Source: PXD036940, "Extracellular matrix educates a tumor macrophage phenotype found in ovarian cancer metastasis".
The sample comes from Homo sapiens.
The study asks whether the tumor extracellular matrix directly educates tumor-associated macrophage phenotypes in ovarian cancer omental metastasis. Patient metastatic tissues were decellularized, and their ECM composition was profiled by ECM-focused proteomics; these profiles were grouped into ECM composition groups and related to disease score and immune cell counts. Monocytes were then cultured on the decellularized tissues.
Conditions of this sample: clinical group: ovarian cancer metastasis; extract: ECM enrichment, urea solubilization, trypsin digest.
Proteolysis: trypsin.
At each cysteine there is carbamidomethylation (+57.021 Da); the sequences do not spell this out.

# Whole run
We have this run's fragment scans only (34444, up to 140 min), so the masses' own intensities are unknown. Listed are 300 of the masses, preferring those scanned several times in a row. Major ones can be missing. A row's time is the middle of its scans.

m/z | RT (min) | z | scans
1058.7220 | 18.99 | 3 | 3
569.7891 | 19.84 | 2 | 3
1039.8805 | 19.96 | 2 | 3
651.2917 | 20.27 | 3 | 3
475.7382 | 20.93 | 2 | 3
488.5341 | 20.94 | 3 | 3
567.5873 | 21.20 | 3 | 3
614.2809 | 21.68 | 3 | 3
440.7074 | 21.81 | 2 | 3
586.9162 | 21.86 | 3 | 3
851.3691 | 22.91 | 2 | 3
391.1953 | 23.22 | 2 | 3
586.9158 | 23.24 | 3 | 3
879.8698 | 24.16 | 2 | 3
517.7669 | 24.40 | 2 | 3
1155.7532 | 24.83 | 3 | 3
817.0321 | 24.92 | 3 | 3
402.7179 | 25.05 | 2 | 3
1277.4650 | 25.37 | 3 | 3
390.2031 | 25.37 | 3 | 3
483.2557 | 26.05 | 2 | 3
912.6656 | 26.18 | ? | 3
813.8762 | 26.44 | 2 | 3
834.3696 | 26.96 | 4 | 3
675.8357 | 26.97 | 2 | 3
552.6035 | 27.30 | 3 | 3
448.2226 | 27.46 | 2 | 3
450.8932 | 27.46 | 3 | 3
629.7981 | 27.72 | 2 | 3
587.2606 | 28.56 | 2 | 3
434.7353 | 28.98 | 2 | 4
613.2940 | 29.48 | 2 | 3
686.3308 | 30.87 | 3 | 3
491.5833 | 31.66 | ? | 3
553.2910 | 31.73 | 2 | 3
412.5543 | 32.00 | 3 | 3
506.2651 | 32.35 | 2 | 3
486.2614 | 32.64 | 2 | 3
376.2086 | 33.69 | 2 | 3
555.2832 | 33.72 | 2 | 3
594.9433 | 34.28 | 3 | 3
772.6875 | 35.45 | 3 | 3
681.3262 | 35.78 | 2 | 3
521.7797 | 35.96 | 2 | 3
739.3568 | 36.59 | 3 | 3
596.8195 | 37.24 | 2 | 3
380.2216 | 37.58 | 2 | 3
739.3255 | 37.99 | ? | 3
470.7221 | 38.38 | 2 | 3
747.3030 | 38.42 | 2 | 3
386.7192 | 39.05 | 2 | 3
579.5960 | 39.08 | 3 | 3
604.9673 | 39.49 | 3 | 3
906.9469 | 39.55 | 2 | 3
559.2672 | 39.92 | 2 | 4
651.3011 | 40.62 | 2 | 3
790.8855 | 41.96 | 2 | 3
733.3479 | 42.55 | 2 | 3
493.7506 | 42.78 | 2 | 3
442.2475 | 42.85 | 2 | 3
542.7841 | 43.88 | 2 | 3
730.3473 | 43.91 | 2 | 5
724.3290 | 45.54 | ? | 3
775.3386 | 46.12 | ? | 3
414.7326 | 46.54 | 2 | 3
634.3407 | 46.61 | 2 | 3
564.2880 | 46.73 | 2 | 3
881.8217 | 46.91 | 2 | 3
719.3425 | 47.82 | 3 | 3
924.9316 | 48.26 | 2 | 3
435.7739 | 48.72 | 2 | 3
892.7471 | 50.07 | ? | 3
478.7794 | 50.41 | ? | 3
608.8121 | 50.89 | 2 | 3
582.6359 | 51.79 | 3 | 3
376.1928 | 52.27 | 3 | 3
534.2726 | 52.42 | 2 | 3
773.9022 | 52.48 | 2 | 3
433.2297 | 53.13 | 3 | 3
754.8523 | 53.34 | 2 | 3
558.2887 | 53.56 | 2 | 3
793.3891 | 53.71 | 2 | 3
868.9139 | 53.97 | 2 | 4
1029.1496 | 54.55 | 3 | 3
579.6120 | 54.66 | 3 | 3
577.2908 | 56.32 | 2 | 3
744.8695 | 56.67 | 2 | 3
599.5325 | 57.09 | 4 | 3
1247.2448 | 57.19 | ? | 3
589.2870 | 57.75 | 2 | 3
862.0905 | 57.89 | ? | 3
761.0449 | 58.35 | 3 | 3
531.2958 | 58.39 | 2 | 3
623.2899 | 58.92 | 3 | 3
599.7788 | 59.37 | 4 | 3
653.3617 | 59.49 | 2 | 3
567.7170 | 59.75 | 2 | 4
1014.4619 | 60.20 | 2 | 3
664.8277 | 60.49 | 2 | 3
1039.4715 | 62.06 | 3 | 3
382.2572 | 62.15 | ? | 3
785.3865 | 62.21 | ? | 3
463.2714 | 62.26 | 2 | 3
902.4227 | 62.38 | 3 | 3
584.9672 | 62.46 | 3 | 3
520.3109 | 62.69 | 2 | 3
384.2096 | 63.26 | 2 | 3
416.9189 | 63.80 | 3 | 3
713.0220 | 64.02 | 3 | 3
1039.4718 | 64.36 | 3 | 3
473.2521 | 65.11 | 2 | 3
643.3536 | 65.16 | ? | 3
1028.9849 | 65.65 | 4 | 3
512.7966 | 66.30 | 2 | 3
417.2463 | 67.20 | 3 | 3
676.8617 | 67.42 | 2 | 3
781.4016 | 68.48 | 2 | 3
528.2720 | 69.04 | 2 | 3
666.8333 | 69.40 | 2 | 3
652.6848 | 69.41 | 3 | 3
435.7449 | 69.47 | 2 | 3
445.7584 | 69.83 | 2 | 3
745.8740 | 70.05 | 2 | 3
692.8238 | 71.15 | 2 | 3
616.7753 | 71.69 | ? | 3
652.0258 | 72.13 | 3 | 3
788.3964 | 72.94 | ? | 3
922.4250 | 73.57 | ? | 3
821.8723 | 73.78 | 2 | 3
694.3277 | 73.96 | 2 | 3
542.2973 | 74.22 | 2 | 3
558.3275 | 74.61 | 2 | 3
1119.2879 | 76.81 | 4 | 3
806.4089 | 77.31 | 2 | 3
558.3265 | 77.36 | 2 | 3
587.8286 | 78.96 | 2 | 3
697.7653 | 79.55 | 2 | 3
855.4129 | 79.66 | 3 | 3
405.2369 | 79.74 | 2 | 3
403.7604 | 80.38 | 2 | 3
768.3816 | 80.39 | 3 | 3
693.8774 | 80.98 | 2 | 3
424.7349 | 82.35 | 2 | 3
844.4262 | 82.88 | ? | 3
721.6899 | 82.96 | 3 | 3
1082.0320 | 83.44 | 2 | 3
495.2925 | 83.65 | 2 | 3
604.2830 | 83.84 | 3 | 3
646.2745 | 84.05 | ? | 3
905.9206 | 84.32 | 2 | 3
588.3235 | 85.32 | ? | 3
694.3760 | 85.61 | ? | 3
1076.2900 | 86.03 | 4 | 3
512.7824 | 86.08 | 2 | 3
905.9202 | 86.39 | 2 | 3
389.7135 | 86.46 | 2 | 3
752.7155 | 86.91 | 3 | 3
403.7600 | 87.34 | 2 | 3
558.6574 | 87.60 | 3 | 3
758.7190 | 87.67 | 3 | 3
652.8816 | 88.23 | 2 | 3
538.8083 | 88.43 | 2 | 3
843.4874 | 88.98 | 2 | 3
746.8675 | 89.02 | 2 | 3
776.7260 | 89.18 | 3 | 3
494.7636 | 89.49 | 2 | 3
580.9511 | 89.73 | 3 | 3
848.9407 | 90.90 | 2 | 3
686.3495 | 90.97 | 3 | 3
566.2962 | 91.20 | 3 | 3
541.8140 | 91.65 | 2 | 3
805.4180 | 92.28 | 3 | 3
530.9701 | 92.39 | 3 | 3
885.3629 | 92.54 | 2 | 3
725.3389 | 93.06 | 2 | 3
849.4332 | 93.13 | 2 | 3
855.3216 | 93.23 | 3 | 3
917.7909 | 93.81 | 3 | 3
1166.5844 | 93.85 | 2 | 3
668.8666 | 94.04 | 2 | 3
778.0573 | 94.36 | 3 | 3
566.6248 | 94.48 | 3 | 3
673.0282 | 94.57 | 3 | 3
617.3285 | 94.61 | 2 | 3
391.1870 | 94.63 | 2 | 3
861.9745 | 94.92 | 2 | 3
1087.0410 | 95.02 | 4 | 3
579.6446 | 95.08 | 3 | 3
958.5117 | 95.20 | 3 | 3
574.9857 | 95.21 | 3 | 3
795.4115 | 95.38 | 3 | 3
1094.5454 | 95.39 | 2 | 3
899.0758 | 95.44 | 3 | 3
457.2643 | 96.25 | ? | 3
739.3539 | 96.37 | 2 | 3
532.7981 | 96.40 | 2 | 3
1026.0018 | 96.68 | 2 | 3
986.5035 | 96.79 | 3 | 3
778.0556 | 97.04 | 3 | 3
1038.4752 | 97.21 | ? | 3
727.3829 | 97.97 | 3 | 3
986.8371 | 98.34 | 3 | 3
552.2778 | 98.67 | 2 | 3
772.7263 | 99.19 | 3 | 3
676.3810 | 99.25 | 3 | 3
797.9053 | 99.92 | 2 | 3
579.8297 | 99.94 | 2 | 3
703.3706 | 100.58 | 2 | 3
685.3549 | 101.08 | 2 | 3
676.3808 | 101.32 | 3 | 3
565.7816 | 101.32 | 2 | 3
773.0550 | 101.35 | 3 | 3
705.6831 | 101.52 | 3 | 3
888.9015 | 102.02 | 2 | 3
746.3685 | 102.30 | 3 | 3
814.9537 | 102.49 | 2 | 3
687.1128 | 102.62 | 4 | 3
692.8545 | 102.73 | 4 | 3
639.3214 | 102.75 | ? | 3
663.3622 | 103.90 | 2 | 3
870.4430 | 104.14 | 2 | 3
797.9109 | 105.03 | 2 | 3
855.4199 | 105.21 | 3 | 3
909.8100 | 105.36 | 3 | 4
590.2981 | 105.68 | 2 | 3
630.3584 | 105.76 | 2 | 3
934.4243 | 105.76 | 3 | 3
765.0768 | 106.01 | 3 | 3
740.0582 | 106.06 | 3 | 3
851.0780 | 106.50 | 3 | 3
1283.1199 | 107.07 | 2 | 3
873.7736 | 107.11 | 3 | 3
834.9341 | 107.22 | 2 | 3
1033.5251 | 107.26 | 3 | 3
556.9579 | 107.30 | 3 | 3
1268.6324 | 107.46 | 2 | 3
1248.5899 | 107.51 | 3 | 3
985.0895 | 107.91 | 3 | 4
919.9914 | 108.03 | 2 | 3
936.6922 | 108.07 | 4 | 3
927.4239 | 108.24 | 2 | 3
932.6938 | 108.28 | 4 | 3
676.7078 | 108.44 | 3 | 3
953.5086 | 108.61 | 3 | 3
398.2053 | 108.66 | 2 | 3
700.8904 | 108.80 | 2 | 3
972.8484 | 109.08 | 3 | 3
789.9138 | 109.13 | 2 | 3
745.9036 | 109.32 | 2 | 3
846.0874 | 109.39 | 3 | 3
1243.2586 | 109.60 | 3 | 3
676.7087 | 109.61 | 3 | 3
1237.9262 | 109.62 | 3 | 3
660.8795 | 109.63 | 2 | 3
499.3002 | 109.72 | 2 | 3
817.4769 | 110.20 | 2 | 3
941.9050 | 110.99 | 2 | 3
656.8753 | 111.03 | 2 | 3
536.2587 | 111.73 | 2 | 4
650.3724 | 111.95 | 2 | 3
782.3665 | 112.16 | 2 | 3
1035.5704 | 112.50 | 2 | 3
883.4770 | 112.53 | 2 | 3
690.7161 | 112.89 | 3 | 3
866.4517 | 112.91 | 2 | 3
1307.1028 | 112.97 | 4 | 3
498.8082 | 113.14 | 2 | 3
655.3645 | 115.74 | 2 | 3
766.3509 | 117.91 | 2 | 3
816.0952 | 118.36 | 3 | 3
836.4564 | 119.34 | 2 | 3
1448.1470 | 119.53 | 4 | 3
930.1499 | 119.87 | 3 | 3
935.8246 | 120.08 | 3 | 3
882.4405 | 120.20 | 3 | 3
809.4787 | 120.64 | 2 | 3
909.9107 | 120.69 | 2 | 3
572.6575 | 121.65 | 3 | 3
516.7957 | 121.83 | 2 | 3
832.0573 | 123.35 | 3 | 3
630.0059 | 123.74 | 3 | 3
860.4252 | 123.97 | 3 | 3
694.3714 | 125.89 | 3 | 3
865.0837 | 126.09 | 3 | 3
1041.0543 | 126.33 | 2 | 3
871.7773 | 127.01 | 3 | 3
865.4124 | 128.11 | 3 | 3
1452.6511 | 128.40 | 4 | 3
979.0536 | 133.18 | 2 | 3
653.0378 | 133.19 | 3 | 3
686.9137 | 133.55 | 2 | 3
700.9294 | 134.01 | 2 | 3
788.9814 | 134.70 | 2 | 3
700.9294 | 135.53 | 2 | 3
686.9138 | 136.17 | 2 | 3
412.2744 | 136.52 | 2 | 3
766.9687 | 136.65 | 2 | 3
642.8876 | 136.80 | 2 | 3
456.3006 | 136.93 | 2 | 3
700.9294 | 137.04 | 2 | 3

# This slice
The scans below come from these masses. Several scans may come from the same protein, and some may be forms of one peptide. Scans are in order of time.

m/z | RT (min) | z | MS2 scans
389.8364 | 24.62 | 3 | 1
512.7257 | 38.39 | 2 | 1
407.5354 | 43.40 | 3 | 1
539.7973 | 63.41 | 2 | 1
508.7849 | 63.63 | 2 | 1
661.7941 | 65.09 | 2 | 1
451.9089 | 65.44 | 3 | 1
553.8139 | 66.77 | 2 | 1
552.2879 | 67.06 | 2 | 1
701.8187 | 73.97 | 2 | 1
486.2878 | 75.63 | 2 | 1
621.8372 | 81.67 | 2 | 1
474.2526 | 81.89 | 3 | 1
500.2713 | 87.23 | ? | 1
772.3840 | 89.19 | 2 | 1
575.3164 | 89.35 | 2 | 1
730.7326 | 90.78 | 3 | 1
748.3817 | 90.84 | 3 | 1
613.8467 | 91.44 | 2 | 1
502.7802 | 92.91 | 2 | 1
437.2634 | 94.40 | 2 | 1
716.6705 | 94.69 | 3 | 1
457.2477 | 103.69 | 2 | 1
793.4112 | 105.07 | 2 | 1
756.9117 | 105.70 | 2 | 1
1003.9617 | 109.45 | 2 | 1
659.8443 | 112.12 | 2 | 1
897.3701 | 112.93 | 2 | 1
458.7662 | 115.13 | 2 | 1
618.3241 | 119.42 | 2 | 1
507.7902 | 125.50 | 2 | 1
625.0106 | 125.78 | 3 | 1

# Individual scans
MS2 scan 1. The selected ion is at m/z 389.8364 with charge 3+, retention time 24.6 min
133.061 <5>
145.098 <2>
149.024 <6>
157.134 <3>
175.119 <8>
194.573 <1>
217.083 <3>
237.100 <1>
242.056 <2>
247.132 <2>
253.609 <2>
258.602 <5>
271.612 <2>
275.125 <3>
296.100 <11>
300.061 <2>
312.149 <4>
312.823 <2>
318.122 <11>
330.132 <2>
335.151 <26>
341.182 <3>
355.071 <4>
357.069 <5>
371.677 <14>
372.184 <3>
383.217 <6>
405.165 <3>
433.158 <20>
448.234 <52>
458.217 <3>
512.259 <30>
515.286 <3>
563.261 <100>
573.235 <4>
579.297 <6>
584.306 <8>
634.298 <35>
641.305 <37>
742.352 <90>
Putative peptide: (carb)-DHHTADLCR (prob. 70%)
From: Protein-glutamine gamma-glutamyltransferase 2 (TGM2, P21980), if the peptide is right
Interpreted peaks:
175.119 → y1
217.083 → b3^2+
247.132 → int(HH-28)
258.602 → b4-18^2+
275.125 → int(HH)
296.100 → b2
318.122 → y2-17
335.151 → y2
405.165 → a3
433.158 → b3
448.234 → y3
563.261 → y4
634.298 → y5

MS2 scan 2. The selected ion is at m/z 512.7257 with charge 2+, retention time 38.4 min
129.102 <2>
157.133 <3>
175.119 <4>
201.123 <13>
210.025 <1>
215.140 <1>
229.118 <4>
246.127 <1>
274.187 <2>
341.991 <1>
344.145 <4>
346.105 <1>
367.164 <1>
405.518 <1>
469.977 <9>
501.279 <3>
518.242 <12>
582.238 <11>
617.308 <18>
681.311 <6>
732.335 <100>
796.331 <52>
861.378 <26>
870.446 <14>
Putative peptide: VEDVMM(ox)ER (prob. 55%); else VEDVM(ox)MER (prob. 40%)
From: Laminin subunit beta-1 (LAMB1, P07942)
Interpreted peaks for the leading candidate:
175.119 → y1
201.123 → a2
229.118 → b2
344.145 → b3
518.242 → y4-64
582.238 → y4
617.308 → y5-64
681.311 → y5
732.335 → y6-64
796.331 → y6
861.378 → y7-64

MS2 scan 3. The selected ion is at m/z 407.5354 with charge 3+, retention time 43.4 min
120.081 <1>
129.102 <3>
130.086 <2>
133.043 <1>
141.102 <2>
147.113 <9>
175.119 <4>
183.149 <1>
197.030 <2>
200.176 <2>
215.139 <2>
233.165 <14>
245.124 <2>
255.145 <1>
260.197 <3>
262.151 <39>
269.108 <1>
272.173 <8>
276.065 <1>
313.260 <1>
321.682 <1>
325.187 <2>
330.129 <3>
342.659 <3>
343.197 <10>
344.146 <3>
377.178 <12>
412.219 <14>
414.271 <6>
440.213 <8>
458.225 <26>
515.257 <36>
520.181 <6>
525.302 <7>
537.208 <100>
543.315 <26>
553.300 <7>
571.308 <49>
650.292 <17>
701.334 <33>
Putative peptide: KVDDIICDSR (prob. 99%)
From: Laminin subunit beta-1 (LAMB1, P07942)
Interpreted peaks:
133.043 → Imm-C(cam)
175.119 → y1
200.176 → a2
245.124 → y2-17
262.151 → y2
269.108 → y4^2+
276.065 → int(CD)
325.187 → b3-18
330.129 → int(VDD)
343.197 → b3
344.146 → int(DDI)
377.178 → y3
440.213 → b4-18
458.225 → b4
520.181 → y4-17
537.208 → y4
543.315 → a5
553.300 → b5-18
571.308 → b5
650.292 → y5

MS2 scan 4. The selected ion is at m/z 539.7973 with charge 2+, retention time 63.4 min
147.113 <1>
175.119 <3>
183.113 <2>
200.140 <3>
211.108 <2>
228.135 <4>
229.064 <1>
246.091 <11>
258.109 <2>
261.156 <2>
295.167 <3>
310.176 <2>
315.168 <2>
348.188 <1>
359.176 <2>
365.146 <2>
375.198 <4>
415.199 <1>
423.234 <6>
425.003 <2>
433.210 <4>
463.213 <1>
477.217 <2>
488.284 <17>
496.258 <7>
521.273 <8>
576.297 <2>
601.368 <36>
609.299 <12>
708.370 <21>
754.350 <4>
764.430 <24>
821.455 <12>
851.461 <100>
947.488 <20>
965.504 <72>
Putative peptide: INSYLLAER (prob. 99%)
From: Protein-glutamine gamma-glutamyltransferase 2 (TGM2, P21980)
Interpreted peaks:
175.119 → y1
200.140 → a2
211.108 → b2-17
228.135 → b2
315.168 → b3
365.146 → int(NSY)
375.198 → y3
488.284 → y4
601.368 → y5
764.430 → y6
851.461 → y7
947.488 → y8-18
965.504 → y8

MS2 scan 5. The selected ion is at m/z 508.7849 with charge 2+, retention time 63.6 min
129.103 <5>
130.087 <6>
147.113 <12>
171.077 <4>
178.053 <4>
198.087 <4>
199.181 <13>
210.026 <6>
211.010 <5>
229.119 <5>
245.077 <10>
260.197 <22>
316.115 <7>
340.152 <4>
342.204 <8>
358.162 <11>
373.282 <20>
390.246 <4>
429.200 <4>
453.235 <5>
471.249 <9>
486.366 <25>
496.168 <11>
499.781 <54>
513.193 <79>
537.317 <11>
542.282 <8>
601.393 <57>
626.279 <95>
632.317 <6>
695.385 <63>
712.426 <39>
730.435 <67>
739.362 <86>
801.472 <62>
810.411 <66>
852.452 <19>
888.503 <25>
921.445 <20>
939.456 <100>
Putative peptide: QSAEDILLK (prob. 99%)
From: Laminin subunit beta-1 (LAMB1, P07942)
Interpreted peaks:
129.103 → y1-18
130.087 → y1-17
147.113 → y1
198.087 → b2-18
229.119 → int(DI)
245.077 → int(ED)
260.197 → y2
316.115 → int(AED)
340.152 → int(EDI-18)
342.204 → int(DIL)
358.162 → int(EDI)
373.282 → y3
429.200 → int(AEDI)
471.249 → int(EDIL)
486.366 → y4
499.781 → p-18^2+
513.193 → b5-18
601.393 → y5
626.279 → b6-18
712.426 → y6-18
730.435 → y6
739.362 → b7-18
801.472 → y7
852.452 → b8-18
888.503 → y8

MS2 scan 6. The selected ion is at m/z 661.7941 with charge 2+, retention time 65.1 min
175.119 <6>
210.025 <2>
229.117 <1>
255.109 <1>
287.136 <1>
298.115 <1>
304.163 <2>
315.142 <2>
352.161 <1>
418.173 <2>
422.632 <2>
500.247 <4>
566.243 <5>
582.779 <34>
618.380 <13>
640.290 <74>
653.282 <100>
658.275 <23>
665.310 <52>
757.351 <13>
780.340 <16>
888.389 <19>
Putative peptide: (carb)-DRVEDVMMER (prob. 85%)
From: Laminin subunit beta-1 (LAMB1, P07942)
Interpreted peaks:
175.119 → y1
229.117 → int(VE)
287.136 → y2-17
298.115 → b2-17
304.163 → y2
315.142 → b2
418.173 → y3-17
500.247 → int(RVED)
566.243 → y4
582.779 → y9^2+
653.282 → p-17^2+
658.275 → b5
665.310 → y5
757.351 → b6
780.340 → y6
888.389 → b7

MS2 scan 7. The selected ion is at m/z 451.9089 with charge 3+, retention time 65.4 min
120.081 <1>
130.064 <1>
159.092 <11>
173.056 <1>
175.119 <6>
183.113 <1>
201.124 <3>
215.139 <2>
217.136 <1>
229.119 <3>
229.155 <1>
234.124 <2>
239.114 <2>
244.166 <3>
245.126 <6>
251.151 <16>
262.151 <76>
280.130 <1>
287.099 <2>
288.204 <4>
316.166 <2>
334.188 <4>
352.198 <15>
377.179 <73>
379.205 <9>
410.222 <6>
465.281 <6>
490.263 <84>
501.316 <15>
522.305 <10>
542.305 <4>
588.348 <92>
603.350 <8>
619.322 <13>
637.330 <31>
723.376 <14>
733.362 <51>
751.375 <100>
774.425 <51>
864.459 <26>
Putative peptide: LHTLGDNLLDSR (prob. 99%)
From: Laminin subunit beta-1 (LAMB1, P07942)
Interpreted peaks:
173.056 → int(GD)
175.119 → y1
201.124 → int(LD-28)
215.139 → int(TL)
229.119 → int(LD)
239.114 → int(HT)
245.126 → y2-17
251.151 → b2
262.151 → y2
287.099 → int(GDN)
334.188 → b3-18
352.198 → b3
377.179 → y3
465.281 → b4
490.263 → y4
522.305 → b5
603.350 → y5
619.322 → b6-18
637.330 → b6
723.376 → a7
733.362 → b7-18
751.375 → b7
864.459 → b8

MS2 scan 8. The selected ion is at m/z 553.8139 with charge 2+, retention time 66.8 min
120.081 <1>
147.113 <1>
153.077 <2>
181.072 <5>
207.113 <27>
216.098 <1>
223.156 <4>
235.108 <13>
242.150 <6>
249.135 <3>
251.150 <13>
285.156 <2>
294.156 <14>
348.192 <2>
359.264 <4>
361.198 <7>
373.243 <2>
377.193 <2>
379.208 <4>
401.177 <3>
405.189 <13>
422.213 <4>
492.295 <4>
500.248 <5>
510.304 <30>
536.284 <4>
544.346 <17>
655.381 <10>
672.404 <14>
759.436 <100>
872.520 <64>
Putative peptide: SFLSQGQVLK (prob. 99%)
From: ATP synthase peripheral stalk subunit OSCP, mitochondrial (ATP5PO, P48047)
Interpreted peaks:
120.081 → Imm-F
147.113 → y1
207.113 → a2
216.098 → int(SQ)
235.108 → b2
285.156 → int(GQV)
348.192 → b3
359.264 → y3
401.177 → int(SQGQ)
544.346 → y5
655.381 → y6-17
672.404 → y6
759.436 → y7
872.520 → y8

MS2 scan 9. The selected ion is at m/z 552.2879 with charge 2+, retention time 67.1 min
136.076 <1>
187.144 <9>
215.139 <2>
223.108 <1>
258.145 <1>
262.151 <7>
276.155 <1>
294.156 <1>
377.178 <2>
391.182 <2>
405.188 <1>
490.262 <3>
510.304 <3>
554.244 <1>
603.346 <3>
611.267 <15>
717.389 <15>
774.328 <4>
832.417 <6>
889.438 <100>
Relative to scan 7, the neutral mass is about 250.14 Da lighter. Recurring here: scan 7's y2, y3, y4 and y5. Moved by the same mass: scan 7's b4 to 215.139 (b2 here).
Putative peptide: TLGDNLLDSR (prob. 99%)
From: Laminin subunit beta-1 (LAMB1, P07942)
Interpreted peaks:
187.144 → a2
215.139 → b2
262.151 → y2
377.178 → y3
490.262 → y4
603.346 → y5
717.389 → y6
832.417 → y7
889.438 → y8

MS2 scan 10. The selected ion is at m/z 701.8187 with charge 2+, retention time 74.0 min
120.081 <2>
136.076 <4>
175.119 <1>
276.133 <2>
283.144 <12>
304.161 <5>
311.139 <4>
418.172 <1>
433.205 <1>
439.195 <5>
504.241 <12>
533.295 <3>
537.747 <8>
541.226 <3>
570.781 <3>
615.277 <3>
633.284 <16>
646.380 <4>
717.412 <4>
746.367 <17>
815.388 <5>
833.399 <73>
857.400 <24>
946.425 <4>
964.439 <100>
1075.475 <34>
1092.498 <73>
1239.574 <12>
Putative peptide: YFQMSLEAEER (prob. 99%)
From: Laminin subunit beta-1 (LAMB1, P07942)
Interpreted peaks:
120.081 → Imm-F
136.076 → Imm-Y
175.119 → y1
276.133 → int(FQ)
283.144 → a2
304.161 → y2
311.139 → b2
433.205 → y3
439.195 → b3
504.241 → y4
537.747 → y9-18^2+
615.277 → y5-18
633.284 → y5
746.367 → y6
815.388 → y7-18
833.399 → y7
946.425 → y8-18
964.439 → y8
1075.475 → y9-17
1092.498 → y9
1239.574 → y10

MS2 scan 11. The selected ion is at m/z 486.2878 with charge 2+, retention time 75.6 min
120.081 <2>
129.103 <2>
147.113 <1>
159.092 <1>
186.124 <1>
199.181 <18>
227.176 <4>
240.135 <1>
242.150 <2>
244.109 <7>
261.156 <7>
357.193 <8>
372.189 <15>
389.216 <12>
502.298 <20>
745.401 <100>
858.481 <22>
Putative peptide: LLGWIQNK (prob. 99%)
From: Filamin-A (FLNA, P21333) (or a close relative)
Interpreted peaks:
129.103 → y1-18
147.113 → y1
159.092 → Imm-W
199.181 → a2
227.176 → b2
242.150 → int(IQ)
244.109 → int(GW)
261.156 → y2
357.193 → int(LGW)
372.189 → y3-17
389.216 → y3
502.298 → y4
745.401 → y6
858.481 → y7

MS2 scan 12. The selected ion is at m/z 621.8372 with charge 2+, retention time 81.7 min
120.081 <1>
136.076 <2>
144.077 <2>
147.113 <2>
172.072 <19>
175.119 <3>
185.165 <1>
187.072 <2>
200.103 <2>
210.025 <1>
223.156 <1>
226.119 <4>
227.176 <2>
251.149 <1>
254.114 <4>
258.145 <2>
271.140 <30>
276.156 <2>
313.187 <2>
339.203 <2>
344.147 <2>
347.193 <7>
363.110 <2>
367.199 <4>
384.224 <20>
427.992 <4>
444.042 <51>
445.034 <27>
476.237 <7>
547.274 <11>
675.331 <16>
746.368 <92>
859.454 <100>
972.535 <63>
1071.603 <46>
Putative peptide: (carb)-QVLLAQAEAEK (prob. 75%)
From: Flotillin-2 (FLOT2, Q14254), if the peptide is right
Interpreted peaks:
144.077 → a1
147.113 → y1
172.072 → b1
200.103 → int(AQ)
227.176 → int(LL)
254.114 → b2-17
258.145 → y2-18
271.140 → b2
276.156 → y2
313.187 → int(LAQ)
347.193 → y3
367.199 → b3-17
384.224 → b3
476.237 → y4
547.274 → y5
675.331 → y6
746.368 → y7
859.454 → y8
972.535 → y9
1071.603 → y10

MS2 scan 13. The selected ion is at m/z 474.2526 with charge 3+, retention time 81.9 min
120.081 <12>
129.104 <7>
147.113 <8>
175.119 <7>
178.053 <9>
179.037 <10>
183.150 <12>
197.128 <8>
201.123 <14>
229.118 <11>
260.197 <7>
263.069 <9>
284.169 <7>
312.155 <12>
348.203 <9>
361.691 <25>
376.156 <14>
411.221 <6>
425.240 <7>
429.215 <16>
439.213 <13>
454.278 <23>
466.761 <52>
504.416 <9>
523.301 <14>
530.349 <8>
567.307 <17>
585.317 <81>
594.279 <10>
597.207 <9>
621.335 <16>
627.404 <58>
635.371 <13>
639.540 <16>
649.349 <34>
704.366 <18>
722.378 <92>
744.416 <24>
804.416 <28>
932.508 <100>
Putative peptide: M(ox)DLLPLHMGLHK (prob. 99%)
From: Protein-glutamine gamma-glutamyltransferase 2 (TGM2, P21980)
Interpreted peaks:
129.104 → y1-18
147.113 → y1
201.123 → int(DL-28)
229.118 → int(DL)
263.069 → b2
284.169 → y2
312.155 → b3-64
348.203 → int(PLH)
361.691 → y6^2+
376.156 → b3
425.240 → y11^3+
439.213 → int(LHMG)
454.278 → y4
466.761 → y8^2+
523.301 → y9^2+
585.317 → y5
649.349 → int(PLHMGL)
722.378 → y6
932.508 → y8

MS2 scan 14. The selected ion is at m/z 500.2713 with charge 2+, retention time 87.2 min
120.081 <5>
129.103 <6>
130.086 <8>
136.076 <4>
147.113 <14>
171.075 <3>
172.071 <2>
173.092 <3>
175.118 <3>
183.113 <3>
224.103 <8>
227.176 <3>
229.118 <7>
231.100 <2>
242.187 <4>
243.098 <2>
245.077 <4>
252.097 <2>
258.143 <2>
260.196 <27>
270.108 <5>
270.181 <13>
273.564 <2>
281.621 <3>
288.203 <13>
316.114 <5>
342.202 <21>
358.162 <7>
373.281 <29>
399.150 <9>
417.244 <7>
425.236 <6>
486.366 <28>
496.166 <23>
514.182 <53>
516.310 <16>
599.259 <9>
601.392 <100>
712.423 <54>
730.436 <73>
Compared with scan 5, the neutral mass is about 17.03 Da lighter. Shared peaks include scan 5's y1, y2, y3, y4, y5 and y6.
Putative peptide: (pyro)-QSAEDILLK (prob. 99%)
From: Laminin subunit beta-1 (LAMB1, P07942)
Interpreted peaks:
129.103 → y1-18
130.086 → y1-17
147.113 → y1
171.075 → a2
227.176 → int(IL)
229.118 → int(DI)
242.187 → y2-18
245.077 → int(ED)
252.097 → b3-18
260.196 → y2
270.108 → b3
316.114 → int(AED)
342.202 → int(DIL)
358.162 → int(EDI)
373.281 → y3
399.150 → b4
486.366 → y4
496.166 → b5-18
514.182 → b5
601.392 → y5
712.423 → y6-18
730.436 → y6

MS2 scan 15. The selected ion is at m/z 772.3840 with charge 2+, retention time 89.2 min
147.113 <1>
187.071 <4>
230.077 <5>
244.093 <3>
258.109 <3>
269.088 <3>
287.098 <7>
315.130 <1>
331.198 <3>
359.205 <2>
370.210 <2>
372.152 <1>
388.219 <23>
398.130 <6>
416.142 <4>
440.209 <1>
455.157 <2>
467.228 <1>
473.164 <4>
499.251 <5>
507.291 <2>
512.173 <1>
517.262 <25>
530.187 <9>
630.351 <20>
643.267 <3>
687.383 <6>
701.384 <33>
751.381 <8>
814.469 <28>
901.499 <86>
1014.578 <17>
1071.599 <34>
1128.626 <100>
Putative peptide: (carb)-DAGEGGLSLAIEGPSK (prob. 75%)
From: Filamin-A (FLNA, P21333), if the peptide is right
Interpreted peaks:
147.113 → y1
187.071 → int(GE)
230.077 → b2
244.093 → int(GEG)
258.109 → int(AGE)
269.088 → b3-18
287.098 → b3
315.130 → int(AGEG)
331.198 → y3
370.210 → y4-18
388.219 → y4
398.130 → b4-18
416.142 → b4
455.157 → b5-18
473.164 → b5
499.251 → y5-18
512.173 → b6-18
517.262 → y5
530.187 → b6
630.351 → y6
643.267 → b7
701.384 → y7
814.469 → y8
901.499 → y9
1014.578 → y10
1071.599 → y11
1128.626 → y12

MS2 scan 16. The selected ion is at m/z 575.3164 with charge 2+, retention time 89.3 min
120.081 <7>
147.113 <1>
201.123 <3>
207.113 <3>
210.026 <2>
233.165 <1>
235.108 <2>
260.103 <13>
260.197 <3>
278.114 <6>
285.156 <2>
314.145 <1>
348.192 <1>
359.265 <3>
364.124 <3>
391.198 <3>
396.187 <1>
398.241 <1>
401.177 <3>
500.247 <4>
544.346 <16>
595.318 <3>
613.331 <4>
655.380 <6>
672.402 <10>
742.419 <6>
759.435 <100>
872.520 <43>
Against scan 8, this peptide measures about 43.01 Da heavier. The peaks in common include that scan's y1, y3, y5, y6, y7 and y8. Moved by the same mass: scan 8's b2 to 278.114, b3 to 391.198.
Putative peptide: (carb)-SFLSQGQVLK (prob. 85%)
From: ATP synthase peripheral stalk subunit OSCP, mitochondrial (ATP5PO, P48047)
Interpreted peaks:
120.081 → Imm-F
147.113 → y1
201.123 → int(LS)
260.103 → b2-18
260.197 → y2
278.114 → b2
285.156 → int(GQV)
314.145 → int(QGQ)
348.192 → int(FLS)
359.265 → y3
391.198 → b3
398.241 → int(GQVL)
401.177 → int(SQGQ)
544.346 → y5
655.380 → y6-17
672.402 → y6
759.435 → y7
872.520 → y8

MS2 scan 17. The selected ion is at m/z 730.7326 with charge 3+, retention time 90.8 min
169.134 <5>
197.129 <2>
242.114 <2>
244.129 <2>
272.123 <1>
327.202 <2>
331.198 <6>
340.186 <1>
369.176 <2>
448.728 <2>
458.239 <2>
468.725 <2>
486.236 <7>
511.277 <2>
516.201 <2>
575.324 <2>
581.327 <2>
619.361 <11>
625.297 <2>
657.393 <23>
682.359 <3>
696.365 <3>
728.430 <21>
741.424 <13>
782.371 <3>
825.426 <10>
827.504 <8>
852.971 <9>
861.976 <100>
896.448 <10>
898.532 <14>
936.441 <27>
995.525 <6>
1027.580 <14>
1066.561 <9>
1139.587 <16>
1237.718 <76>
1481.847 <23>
Putative peptide: DGVPVPGSPFPLEAVAPTKPSK (prob. 99%)
From: Filamin-A (FLNA, P21333)
Interpreted peaks:
169.134 → int(VP-28)
197.129 → int(VP)
242.114 → int(PGS)
244.129 → a3
272.123 → b3
327.202 → int(PTK)
331.198 → y3
340.186 → int(PLE)
369.176 → b4
486.236 → int(PGSPF)
581.327 → int(PLEAVA)
619.361 → y12^2+
657.393 → y6
728.430 → y7
741.424 → y14^2+
827.504 → y8
852.971 → y17-18^2+
861.976 → y17^2+
898.532 → y9
1027.580 → y10
1237.718 → y12
1481.847 → y14

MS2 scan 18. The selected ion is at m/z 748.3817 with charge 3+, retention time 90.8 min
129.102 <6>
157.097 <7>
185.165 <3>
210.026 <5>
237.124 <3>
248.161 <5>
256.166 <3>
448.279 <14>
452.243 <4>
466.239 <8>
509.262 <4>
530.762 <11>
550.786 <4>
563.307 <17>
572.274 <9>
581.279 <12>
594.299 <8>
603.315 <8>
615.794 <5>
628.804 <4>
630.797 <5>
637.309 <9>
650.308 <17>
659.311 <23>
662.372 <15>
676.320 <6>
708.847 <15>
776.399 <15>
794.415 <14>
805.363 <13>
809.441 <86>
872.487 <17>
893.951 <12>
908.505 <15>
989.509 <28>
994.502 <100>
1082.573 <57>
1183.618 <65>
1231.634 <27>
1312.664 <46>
Putative peptide: (carb)-LVSNHSLHETSSVFVDSLTK (prob. 85%)
From: Filamin-A (FLNA, P21333)
Interpreted peaks:
129.102 → a1
157.097 → b1
248.161 → y2
256.166 → b2
448.279 → y4
466.239 → b8^2+
530.762 → b9^2+
563.307 → y5
572.274 → b10-18^2+
581.279 → b10^2+
594.299 → b5
615.794 → b11-18^2+
659.311 → b12-18^2+
662.372 → y6
708.847 → b13-18^2+
776.399 → b7-18
794.415 → b7
809.441 → y7
893.951 → y16^2+
908.505 → y8
994.502 → y18^2+
1082.573 → y10
1183.618 → y11
1312.664 → y12

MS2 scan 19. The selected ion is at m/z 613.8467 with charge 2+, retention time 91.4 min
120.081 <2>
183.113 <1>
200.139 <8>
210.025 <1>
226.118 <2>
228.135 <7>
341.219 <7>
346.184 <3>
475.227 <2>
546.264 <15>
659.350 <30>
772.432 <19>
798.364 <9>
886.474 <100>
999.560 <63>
Putative peptide: NLINLLAENGR (prob. 99%)
From: ATP synthase peripheral stalk subunit OSCP, mitochondrial (ATP5PO, P48047)
Interpreted peaks:
200.139 → a2
228.135 → b2
341.219 → b3
346.184 → y3
475.227 → y4
546.264 → y5
659.350 → y6
772.432 → y7
886.474 → y8
999.560 → y9

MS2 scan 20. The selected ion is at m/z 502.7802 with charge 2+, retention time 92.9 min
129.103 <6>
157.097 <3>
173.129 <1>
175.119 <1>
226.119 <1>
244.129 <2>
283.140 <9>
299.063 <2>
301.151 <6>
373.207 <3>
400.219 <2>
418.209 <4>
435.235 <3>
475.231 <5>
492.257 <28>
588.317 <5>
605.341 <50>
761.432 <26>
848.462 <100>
Putative peptide: (carb)-ISGVIGPYR (prob. 90%)
From: Laminin subunit beta-1 (LAMB1, P07942)
Interpreted peaks:
129.103 → a1
157.097 → b1
175.119 → y1
226.119 → b2-18
244.129 → b2
283.140 → b3-18
301.151 → b3
400.219 → b4
418.209 → y3-17
435.235 → y3
475.231 → y4-17
492.257 → y4
588.317 → y5-17
605.341 → y5
761.432 → y7
848.462 → y8

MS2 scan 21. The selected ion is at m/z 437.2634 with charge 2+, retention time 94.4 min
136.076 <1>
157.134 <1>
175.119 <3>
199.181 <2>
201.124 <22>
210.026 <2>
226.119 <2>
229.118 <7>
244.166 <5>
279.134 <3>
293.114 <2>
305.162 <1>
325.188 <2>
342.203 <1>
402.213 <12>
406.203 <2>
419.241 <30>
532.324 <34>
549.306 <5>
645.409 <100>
Putative peptide: DIILPFR (prob. 95%)
From: AP-2 complex subunit mu (AP2M1, Q96CW1)
Interpreted peaks:
175.119 → y1
201.124 → a2
229.118 → b2
305.162 → y2-17
342.203 → b3
402.213 → y3-17
419.241 → y3
532.324 → y4
645.409 → y5

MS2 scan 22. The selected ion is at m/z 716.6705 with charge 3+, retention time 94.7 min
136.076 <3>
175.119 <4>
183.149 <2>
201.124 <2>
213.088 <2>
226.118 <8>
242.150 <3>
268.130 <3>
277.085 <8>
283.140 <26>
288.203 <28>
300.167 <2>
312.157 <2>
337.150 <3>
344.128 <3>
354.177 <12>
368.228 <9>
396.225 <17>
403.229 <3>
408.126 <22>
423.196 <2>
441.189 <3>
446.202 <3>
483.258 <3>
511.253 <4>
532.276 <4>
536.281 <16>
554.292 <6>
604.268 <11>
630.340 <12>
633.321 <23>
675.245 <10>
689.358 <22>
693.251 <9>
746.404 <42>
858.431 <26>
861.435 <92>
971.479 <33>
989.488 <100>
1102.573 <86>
Putative peptide: M(ox)EMPSTPQQLQN(deam)LTEDIR (prob. 95%)
From: Laminin subunit beta-1 (LAMB1, P07942)
Interpreted peaks:
175.119 → y1
213.088 → b2-64
226.118 → int(PQ)
242.150 → int(QL)
277.085 → b2
288.203 → y2
344.128 → b3-64
354.177 → int(PQQ)
403.229 → y3
408.126 → b3
511.253 → int(PSTPQ)
532.276 → y4
633.321 → y5
675.245 → b6-18
746.404 → y6
861.435 → y7
971.479 → y8-18
989.488 → y8
1102.573 → y9

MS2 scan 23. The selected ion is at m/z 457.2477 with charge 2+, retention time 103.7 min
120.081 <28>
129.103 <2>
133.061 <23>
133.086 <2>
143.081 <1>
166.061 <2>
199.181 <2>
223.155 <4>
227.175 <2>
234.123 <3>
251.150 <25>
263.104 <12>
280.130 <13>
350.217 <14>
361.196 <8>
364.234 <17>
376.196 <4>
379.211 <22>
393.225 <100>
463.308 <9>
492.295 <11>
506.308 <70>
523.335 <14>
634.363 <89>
Putative peptide: ILHVNGFN (prob. 98%)
From: Guanine nucleotide-binding protein G(s) subunit alpha isoforms short (GNAS, P63092) (or a close relative)
Interpreted peaks:
120.081 → Imm-F
133.061 → y1
199.181 → a2
223.155 → int(LH-28)
227.175 → b2
251.150 → int(LH)
263.104 → y2-17
280.130 → y2
350.217 → int(LHV)
364.234 → b3
463.308 → b4
634.363 → b6

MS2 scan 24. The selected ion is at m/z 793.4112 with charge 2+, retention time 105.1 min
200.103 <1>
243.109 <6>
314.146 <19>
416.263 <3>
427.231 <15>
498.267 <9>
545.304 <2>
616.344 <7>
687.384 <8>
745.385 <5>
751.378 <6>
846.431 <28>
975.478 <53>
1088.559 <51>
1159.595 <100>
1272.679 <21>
Putative peptide: (carb)-AQALAIETEAELQR (prob. 90%)
From: Major vault protein (MVP, Q14764)
Interpreted peaks:
200.103 → int(QA)
243.109 → b2
314.146 → b3
416.263 → y3
427.231 → b4
498.267 → b5
545.304 → y4
616.344 → y5
745.385 → y6
846.431 → y7
975.478 → y8
1088.559 → y9
1159.595 → y10
1272.679 → y11

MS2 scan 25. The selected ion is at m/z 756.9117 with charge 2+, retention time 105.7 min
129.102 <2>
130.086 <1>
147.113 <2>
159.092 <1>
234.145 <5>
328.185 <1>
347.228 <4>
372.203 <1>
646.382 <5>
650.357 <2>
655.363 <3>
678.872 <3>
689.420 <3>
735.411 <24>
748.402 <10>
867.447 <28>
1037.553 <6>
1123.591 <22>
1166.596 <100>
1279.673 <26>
Putative peptide: (carb)-LGWVRPDLGELSK (prob. 85%)
From: NADH dehydrogenase [ubiquinone] 1 alpha subcomplex subunit 8 (NDUFA8, P51970)
Interpreted peaks:
129.102 → a1
130.086 → y1-17
147.113 → y1
159.092 → Imm-W
234.145 → y2
347.228 → y3
372.203 → a3
646.382 → y6
650.357 → y11^2+
655.363 → b5
678.872 → y12^2+
748.402 → p-17^2+
867.447 → b7
1037.553 → b9
1166.596 → b10
1279.673 → b11

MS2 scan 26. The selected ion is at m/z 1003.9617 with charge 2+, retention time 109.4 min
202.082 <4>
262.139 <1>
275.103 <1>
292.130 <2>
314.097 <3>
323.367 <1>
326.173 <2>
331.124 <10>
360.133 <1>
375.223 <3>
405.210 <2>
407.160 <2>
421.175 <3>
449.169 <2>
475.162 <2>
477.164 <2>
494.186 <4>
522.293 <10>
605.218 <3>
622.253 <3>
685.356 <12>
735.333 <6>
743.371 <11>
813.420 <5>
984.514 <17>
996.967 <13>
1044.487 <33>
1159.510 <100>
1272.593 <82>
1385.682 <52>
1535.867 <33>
Putative peptide: SNEYQLIDCAQYFLDK (prob. 99%)
From: Guanine nucleotide-binding protein G(s) subunit alpha isoforms short (GNAS, P63092)
Interpreted peaks:
202.082 → b2
262.139 → y2
292.130 → int(YQ)
314.097 → b3-17
331.124 → b3
360.133 → int(CAQ)
375.223 → y3
407.160 → int(NEY)
421.175 → int(EYQ)
475.162 → int(DCAQ)
477.164 → b4-17
494.186 → b4
522.293 → y4
605.218 → b5-17
622.253 → b5
685.356 → y5
735.333 → b6
813.420 → y6
1044.487 → y8
1159.510 → y9
1272.593 → y10
1385.682 → y11

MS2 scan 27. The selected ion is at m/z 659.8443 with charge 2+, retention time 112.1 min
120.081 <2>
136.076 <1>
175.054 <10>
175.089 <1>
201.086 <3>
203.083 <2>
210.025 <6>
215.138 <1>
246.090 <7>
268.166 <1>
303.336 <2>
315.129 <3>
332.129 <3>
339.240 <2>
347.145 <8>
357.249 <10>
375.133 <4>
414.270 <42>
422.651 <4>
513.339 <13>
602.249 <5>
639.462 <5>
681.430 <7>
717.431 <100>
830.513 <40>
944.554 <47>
Putative peptide: (carb)-MAENLGFVGPLK (prob. 90%)
From: Succinate--CoA ligase [GDP-forming] subunit beta, mitochondrial (SUCLG2, Q96I99)
Interpreted peaks:
120.081 → Imm-F
175.054 → b1
201.086 → int(AE)
246.090 → b2
268.166 → int(GPL)
315.129 → int(AEN)
339.240 → y3-18
357.249 → y3
375.133 → b3
414.270 → y4
513.339 → y5
717.431 → y7
830.513 → y8
944.554 → y9

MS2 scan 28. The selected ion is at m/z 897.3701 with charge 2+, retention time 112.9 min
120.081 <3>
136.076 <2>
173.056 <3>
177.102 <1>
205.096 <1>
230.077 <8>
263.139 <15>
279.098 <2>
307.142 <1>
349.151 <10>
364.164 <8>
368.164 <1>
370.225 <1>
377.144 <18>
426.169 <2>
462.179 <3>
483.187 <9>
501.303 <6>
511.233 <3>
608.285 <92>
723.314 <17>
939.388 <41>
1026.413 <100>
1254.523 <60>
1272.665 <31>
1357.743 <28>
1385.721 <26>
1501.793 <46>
Putative peptide: (carb)-EGFYDLSSEDPFGCK (prob. 90%)
From: Laminin subunit beta-1 (LAMB1, P07942)
Interpreted peaks:
120.081 → Imm-F
136.076 → Imm-Y
173.056 → b1
177.102 → int(GF-28)
205.096 → int(GF)
230.077 → b2
279.098 → int(YD)
307.142 → y2
349.151 → a3
364.164 → y3
377.144 → b3
426.169 → int(FYD)
462.179 → int(PFGC)
483.187 → int(GFYD)
511.233 → y4
608.285 → y5
723.314 → y6
939.388 → y8
1026.413 → y9
1254.523 → y11

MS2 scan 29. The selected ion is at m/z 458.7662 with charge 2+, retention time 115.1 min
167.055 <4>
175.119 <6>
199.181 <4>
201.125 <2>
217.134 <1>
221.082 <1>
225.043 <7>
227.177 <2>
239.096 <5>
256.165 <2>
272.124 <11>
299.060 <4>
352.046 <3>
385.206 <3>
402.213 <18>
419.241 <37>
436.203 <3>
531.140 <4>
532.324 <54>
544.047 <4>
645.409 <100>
Against scan 21, the neutral mass is about 43.01 Da heavier. Recurring here: scan 21's y1, y3, y4 and y5. Shifted by that mass: scan 21's b2 to 272.124, b3 to 385.206.
Putative peptide: (carb)-DIILPFR (prob. 85%)
From: AP-2 complex subunit mu (AP2M1, Q96CW1)
Interpreted peaks:
175.119 → y1
199.181 → int(II-28)
227.177 → int(II)
272.124 → b2
385.206 → b3
402.213 → y3-17
419.241 → y3
532.324 → y4
645.409 → y5

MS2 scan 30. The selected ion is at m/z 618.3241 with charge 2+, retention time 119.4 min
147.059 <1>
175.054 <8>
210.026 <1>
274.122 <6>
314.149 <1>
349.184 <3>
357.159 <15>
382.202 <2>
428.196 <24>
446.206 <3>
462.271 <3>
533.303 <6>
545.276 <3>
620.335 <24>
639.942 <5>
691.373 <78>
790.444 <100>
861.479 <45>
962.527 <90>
Putative peptide: (carb)-MVTAVASALSSR (prob. 85%)
From: Hemoglobin subunit gamma-1 (HBG1, P69891) (or a close relative)
Interpreted peaks:
147.059 → a1
175.054 → b1
274.122 → b2
349.184 → y3
357.159 → b3-18
428.196 → b4-18
446.206 → b4
462.271 → y4
533.303 → y5
545.276 → b5
620.335 → y6
691.373 → y7
790.444 → y8
861.479 → y9
962.527 → y10

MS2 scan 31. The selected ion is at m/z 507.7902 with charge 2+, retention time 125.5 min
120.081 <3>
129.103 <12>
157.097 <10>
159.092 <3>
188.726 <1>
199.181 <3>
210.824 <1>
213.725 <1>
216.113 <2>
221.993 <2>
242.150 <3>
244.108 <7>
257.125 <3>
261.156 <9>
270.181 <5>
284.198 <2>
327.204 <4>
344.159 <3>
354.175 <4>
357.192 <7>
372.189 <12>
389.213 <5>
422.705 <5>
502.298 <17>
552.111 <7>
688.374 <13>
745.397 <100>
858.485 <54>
Relative to scan 11, the neutral mass is about 43.00 Da heavier. The peaks in common include scan 11's y2, y3, y4, y6 and y7. Moved by the same mass: scan 11's b2 to 270.181.
Putative peptide: (carb)-LLGWIQNK (prob. 85%)
From: Filamin-A (FLNA, P21333) (or a close relative)
Interpreted peaks:
129.103 → a1
157.097 → b1
159.092 → Imm-W
216.113 → int(GW-28)
242.150 → int(IQ)
244.108 → int(GW)
261.156 → y2
270.181 → b2
327.204 → b3
357.192 → int(LGW)
372.189 → y3-17
389.213 → y3
502.298 → y4
688.374 → y5
745.397 → y6
858.485 → y7

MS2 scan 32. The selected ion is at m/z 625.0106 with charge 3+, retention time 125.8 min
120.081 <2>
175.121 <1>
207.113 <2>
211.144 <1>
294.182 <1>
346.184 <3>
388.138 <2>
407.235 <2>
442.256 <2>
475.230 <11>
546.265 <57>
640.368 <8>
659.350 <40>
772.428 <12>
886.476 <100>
Compared with scan 19, this peptide measures about 646.33 Da heavier. The peaks in common include scan 19's y3, y4, y5, y6, y7 and y8.
Putative peptide: FSPLTTNLINLLAENGR (prob. 90%)
From: ATP synthase peripheral stalk subunit OSCP, mitochondrial (ATP5PO, P48047)
Interpreted peaks:
120.081 → Imm-F
175.121 → y1
207.113 → a2
211.144 → int(PL)
346.184 → y3
475.230 → y4
546.265 → y5
640.368 → int(PLTTNL)
659.350 → y6
772.428 → y7
886.476 → y8

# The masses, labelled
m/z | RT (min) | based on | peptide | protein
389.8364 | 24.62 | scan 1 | (carb)-DHHTADLCR (uncertain) | TGM2, if the peptide is right
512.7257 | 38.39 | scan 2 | VEDVMM(ox)ER (site uncertain) | LAMB1
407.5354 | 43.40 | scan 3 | KVDDIICDSR | LAMB1
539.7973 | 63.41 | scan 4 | INSYLLAER | TGM2
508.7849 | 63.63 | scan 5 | QSAEDILLK | LAMB1
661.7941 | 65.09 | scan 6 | (carb)-DRVEDVMMER | LAMB1
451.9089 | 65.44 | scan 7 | LHTLGDNLLDSR | LAMB1
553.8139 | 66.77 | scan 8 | SFLSQGQVLK | ATP5PO
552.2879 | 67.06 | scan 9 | TLGDNLLDSR | LAMB1
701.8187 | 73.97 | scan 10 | YFQMSLEAEER | LAMB1
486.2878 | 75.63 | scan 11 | LLGWIQNK | FLNA (or a close relative)
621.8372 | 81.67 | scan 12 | (carb)-QVLLAQAEAEK (uncertain) | FLOT2, if the peptide is right
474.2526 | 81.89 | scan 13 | M(ox)DLLPLHMGLHK | TGM2
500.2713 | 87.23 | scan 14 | (pyro)-QSAEDILLK | LAMB1
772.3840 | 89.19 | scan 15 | (carb)-DAGEGGLSLAIEGPSK (uncertain) | FLNA, if the peptide is right
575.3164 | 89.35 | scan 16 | (carb)-SFLSQGQVLK | ATP5PO
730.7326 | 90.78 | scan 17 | DGVPVPGSPFPLEAVAPTKPSK | FLNA
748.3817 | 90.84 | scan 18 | (carb)-LVSNHSLHETSSVFVDSLTK | FLNA
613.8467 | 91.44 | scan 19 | NLINLLAENGR | ATP5PO
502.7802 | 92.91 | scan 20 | (carb)-ISGVIGPYR | LAMB1
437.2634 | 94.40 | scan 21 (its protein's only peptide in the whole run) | DIILPFR | AP2M1 (rests on one peptide)
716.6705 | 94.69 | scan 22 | M(ox)EMPSTPQQLQN(deam)LTEDIR | LAMB1
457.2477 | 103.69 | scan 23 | ILHVNGFN | GNAS (or a close relative)
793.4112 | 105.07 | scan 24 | (carb)-AQALAIETEAELQR | MVP
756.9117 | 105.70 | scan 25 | (carb)-LGWVRPDLGELSK | NDUFA8
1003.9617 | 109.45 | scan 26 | SNEYQLIDCAQYFLDK | GNAS
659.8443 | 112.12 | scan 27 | (carb)-MAENLGFVGPLK | SUCLG2
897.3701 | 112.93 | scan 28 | (carb)-EGFYDLSSEDPFGCK | LAMB1
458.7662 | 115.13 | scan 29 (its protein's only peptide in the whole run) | (carb)-DIILPFR | AP2M1 (rests on one peptide)
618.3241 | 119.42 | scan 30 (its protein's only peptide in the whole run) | (carb)-MVTAVASALSSR | HBG1 (or a close relative) (rests on one peptide)
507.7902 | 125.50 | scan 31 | (carb)-LLGWIQNK | FLNA (or a close relative)
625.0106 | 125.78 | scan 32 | FSPLTTNLINLLAENGR | ATP5PO

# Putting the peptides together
- Scans 2, 3, 5, 6, 7, 9, 10, 14, 20, 22 and 28: 10 peptides of Laminin subunit beta-1 (LAMB1, P07942). These scans cover residues 184-193, 240-251, 442-456, 1209-1217, 1324-1334, 1354-1363, 1477-1485 and 1531-1548 of its 1786 residues.
- Scans 4 and 13: 2 peptides of Protein-glutamine gamma-glutamyltransferase 2 (TGM2, P21980). These scans cover residues 572-580 and 652-663 of its 687 residues. Scan 1 may belong here too.
- Scans 8, 16, 19 and 32: 3 peptides of ATP synthase peripheral stalk subunit OSCP, mitochondrial (ATP5PO, P48047). These scans cover residues 101-117 and 163-172 of its 213 residues.
- Scans 11, 17, 18 and 31: 3 peptides of Filamin-A (FLNA, P21333). These scans cover residues 172-179, 1048-1069 and 2521-2540 of its 2647 residues. 1 of the peptides could also come from a close relative. Scan 15 may belong here too.
- Scans 23 and 26: 2 peptides of Guanine nucleotide-binding protein G(s) subunit alpha isoforms short (GNAS, P63092). These scans cover residues 62-69 and 166-181 of its 394 residues. 1 of the peptides could also come from a close relative.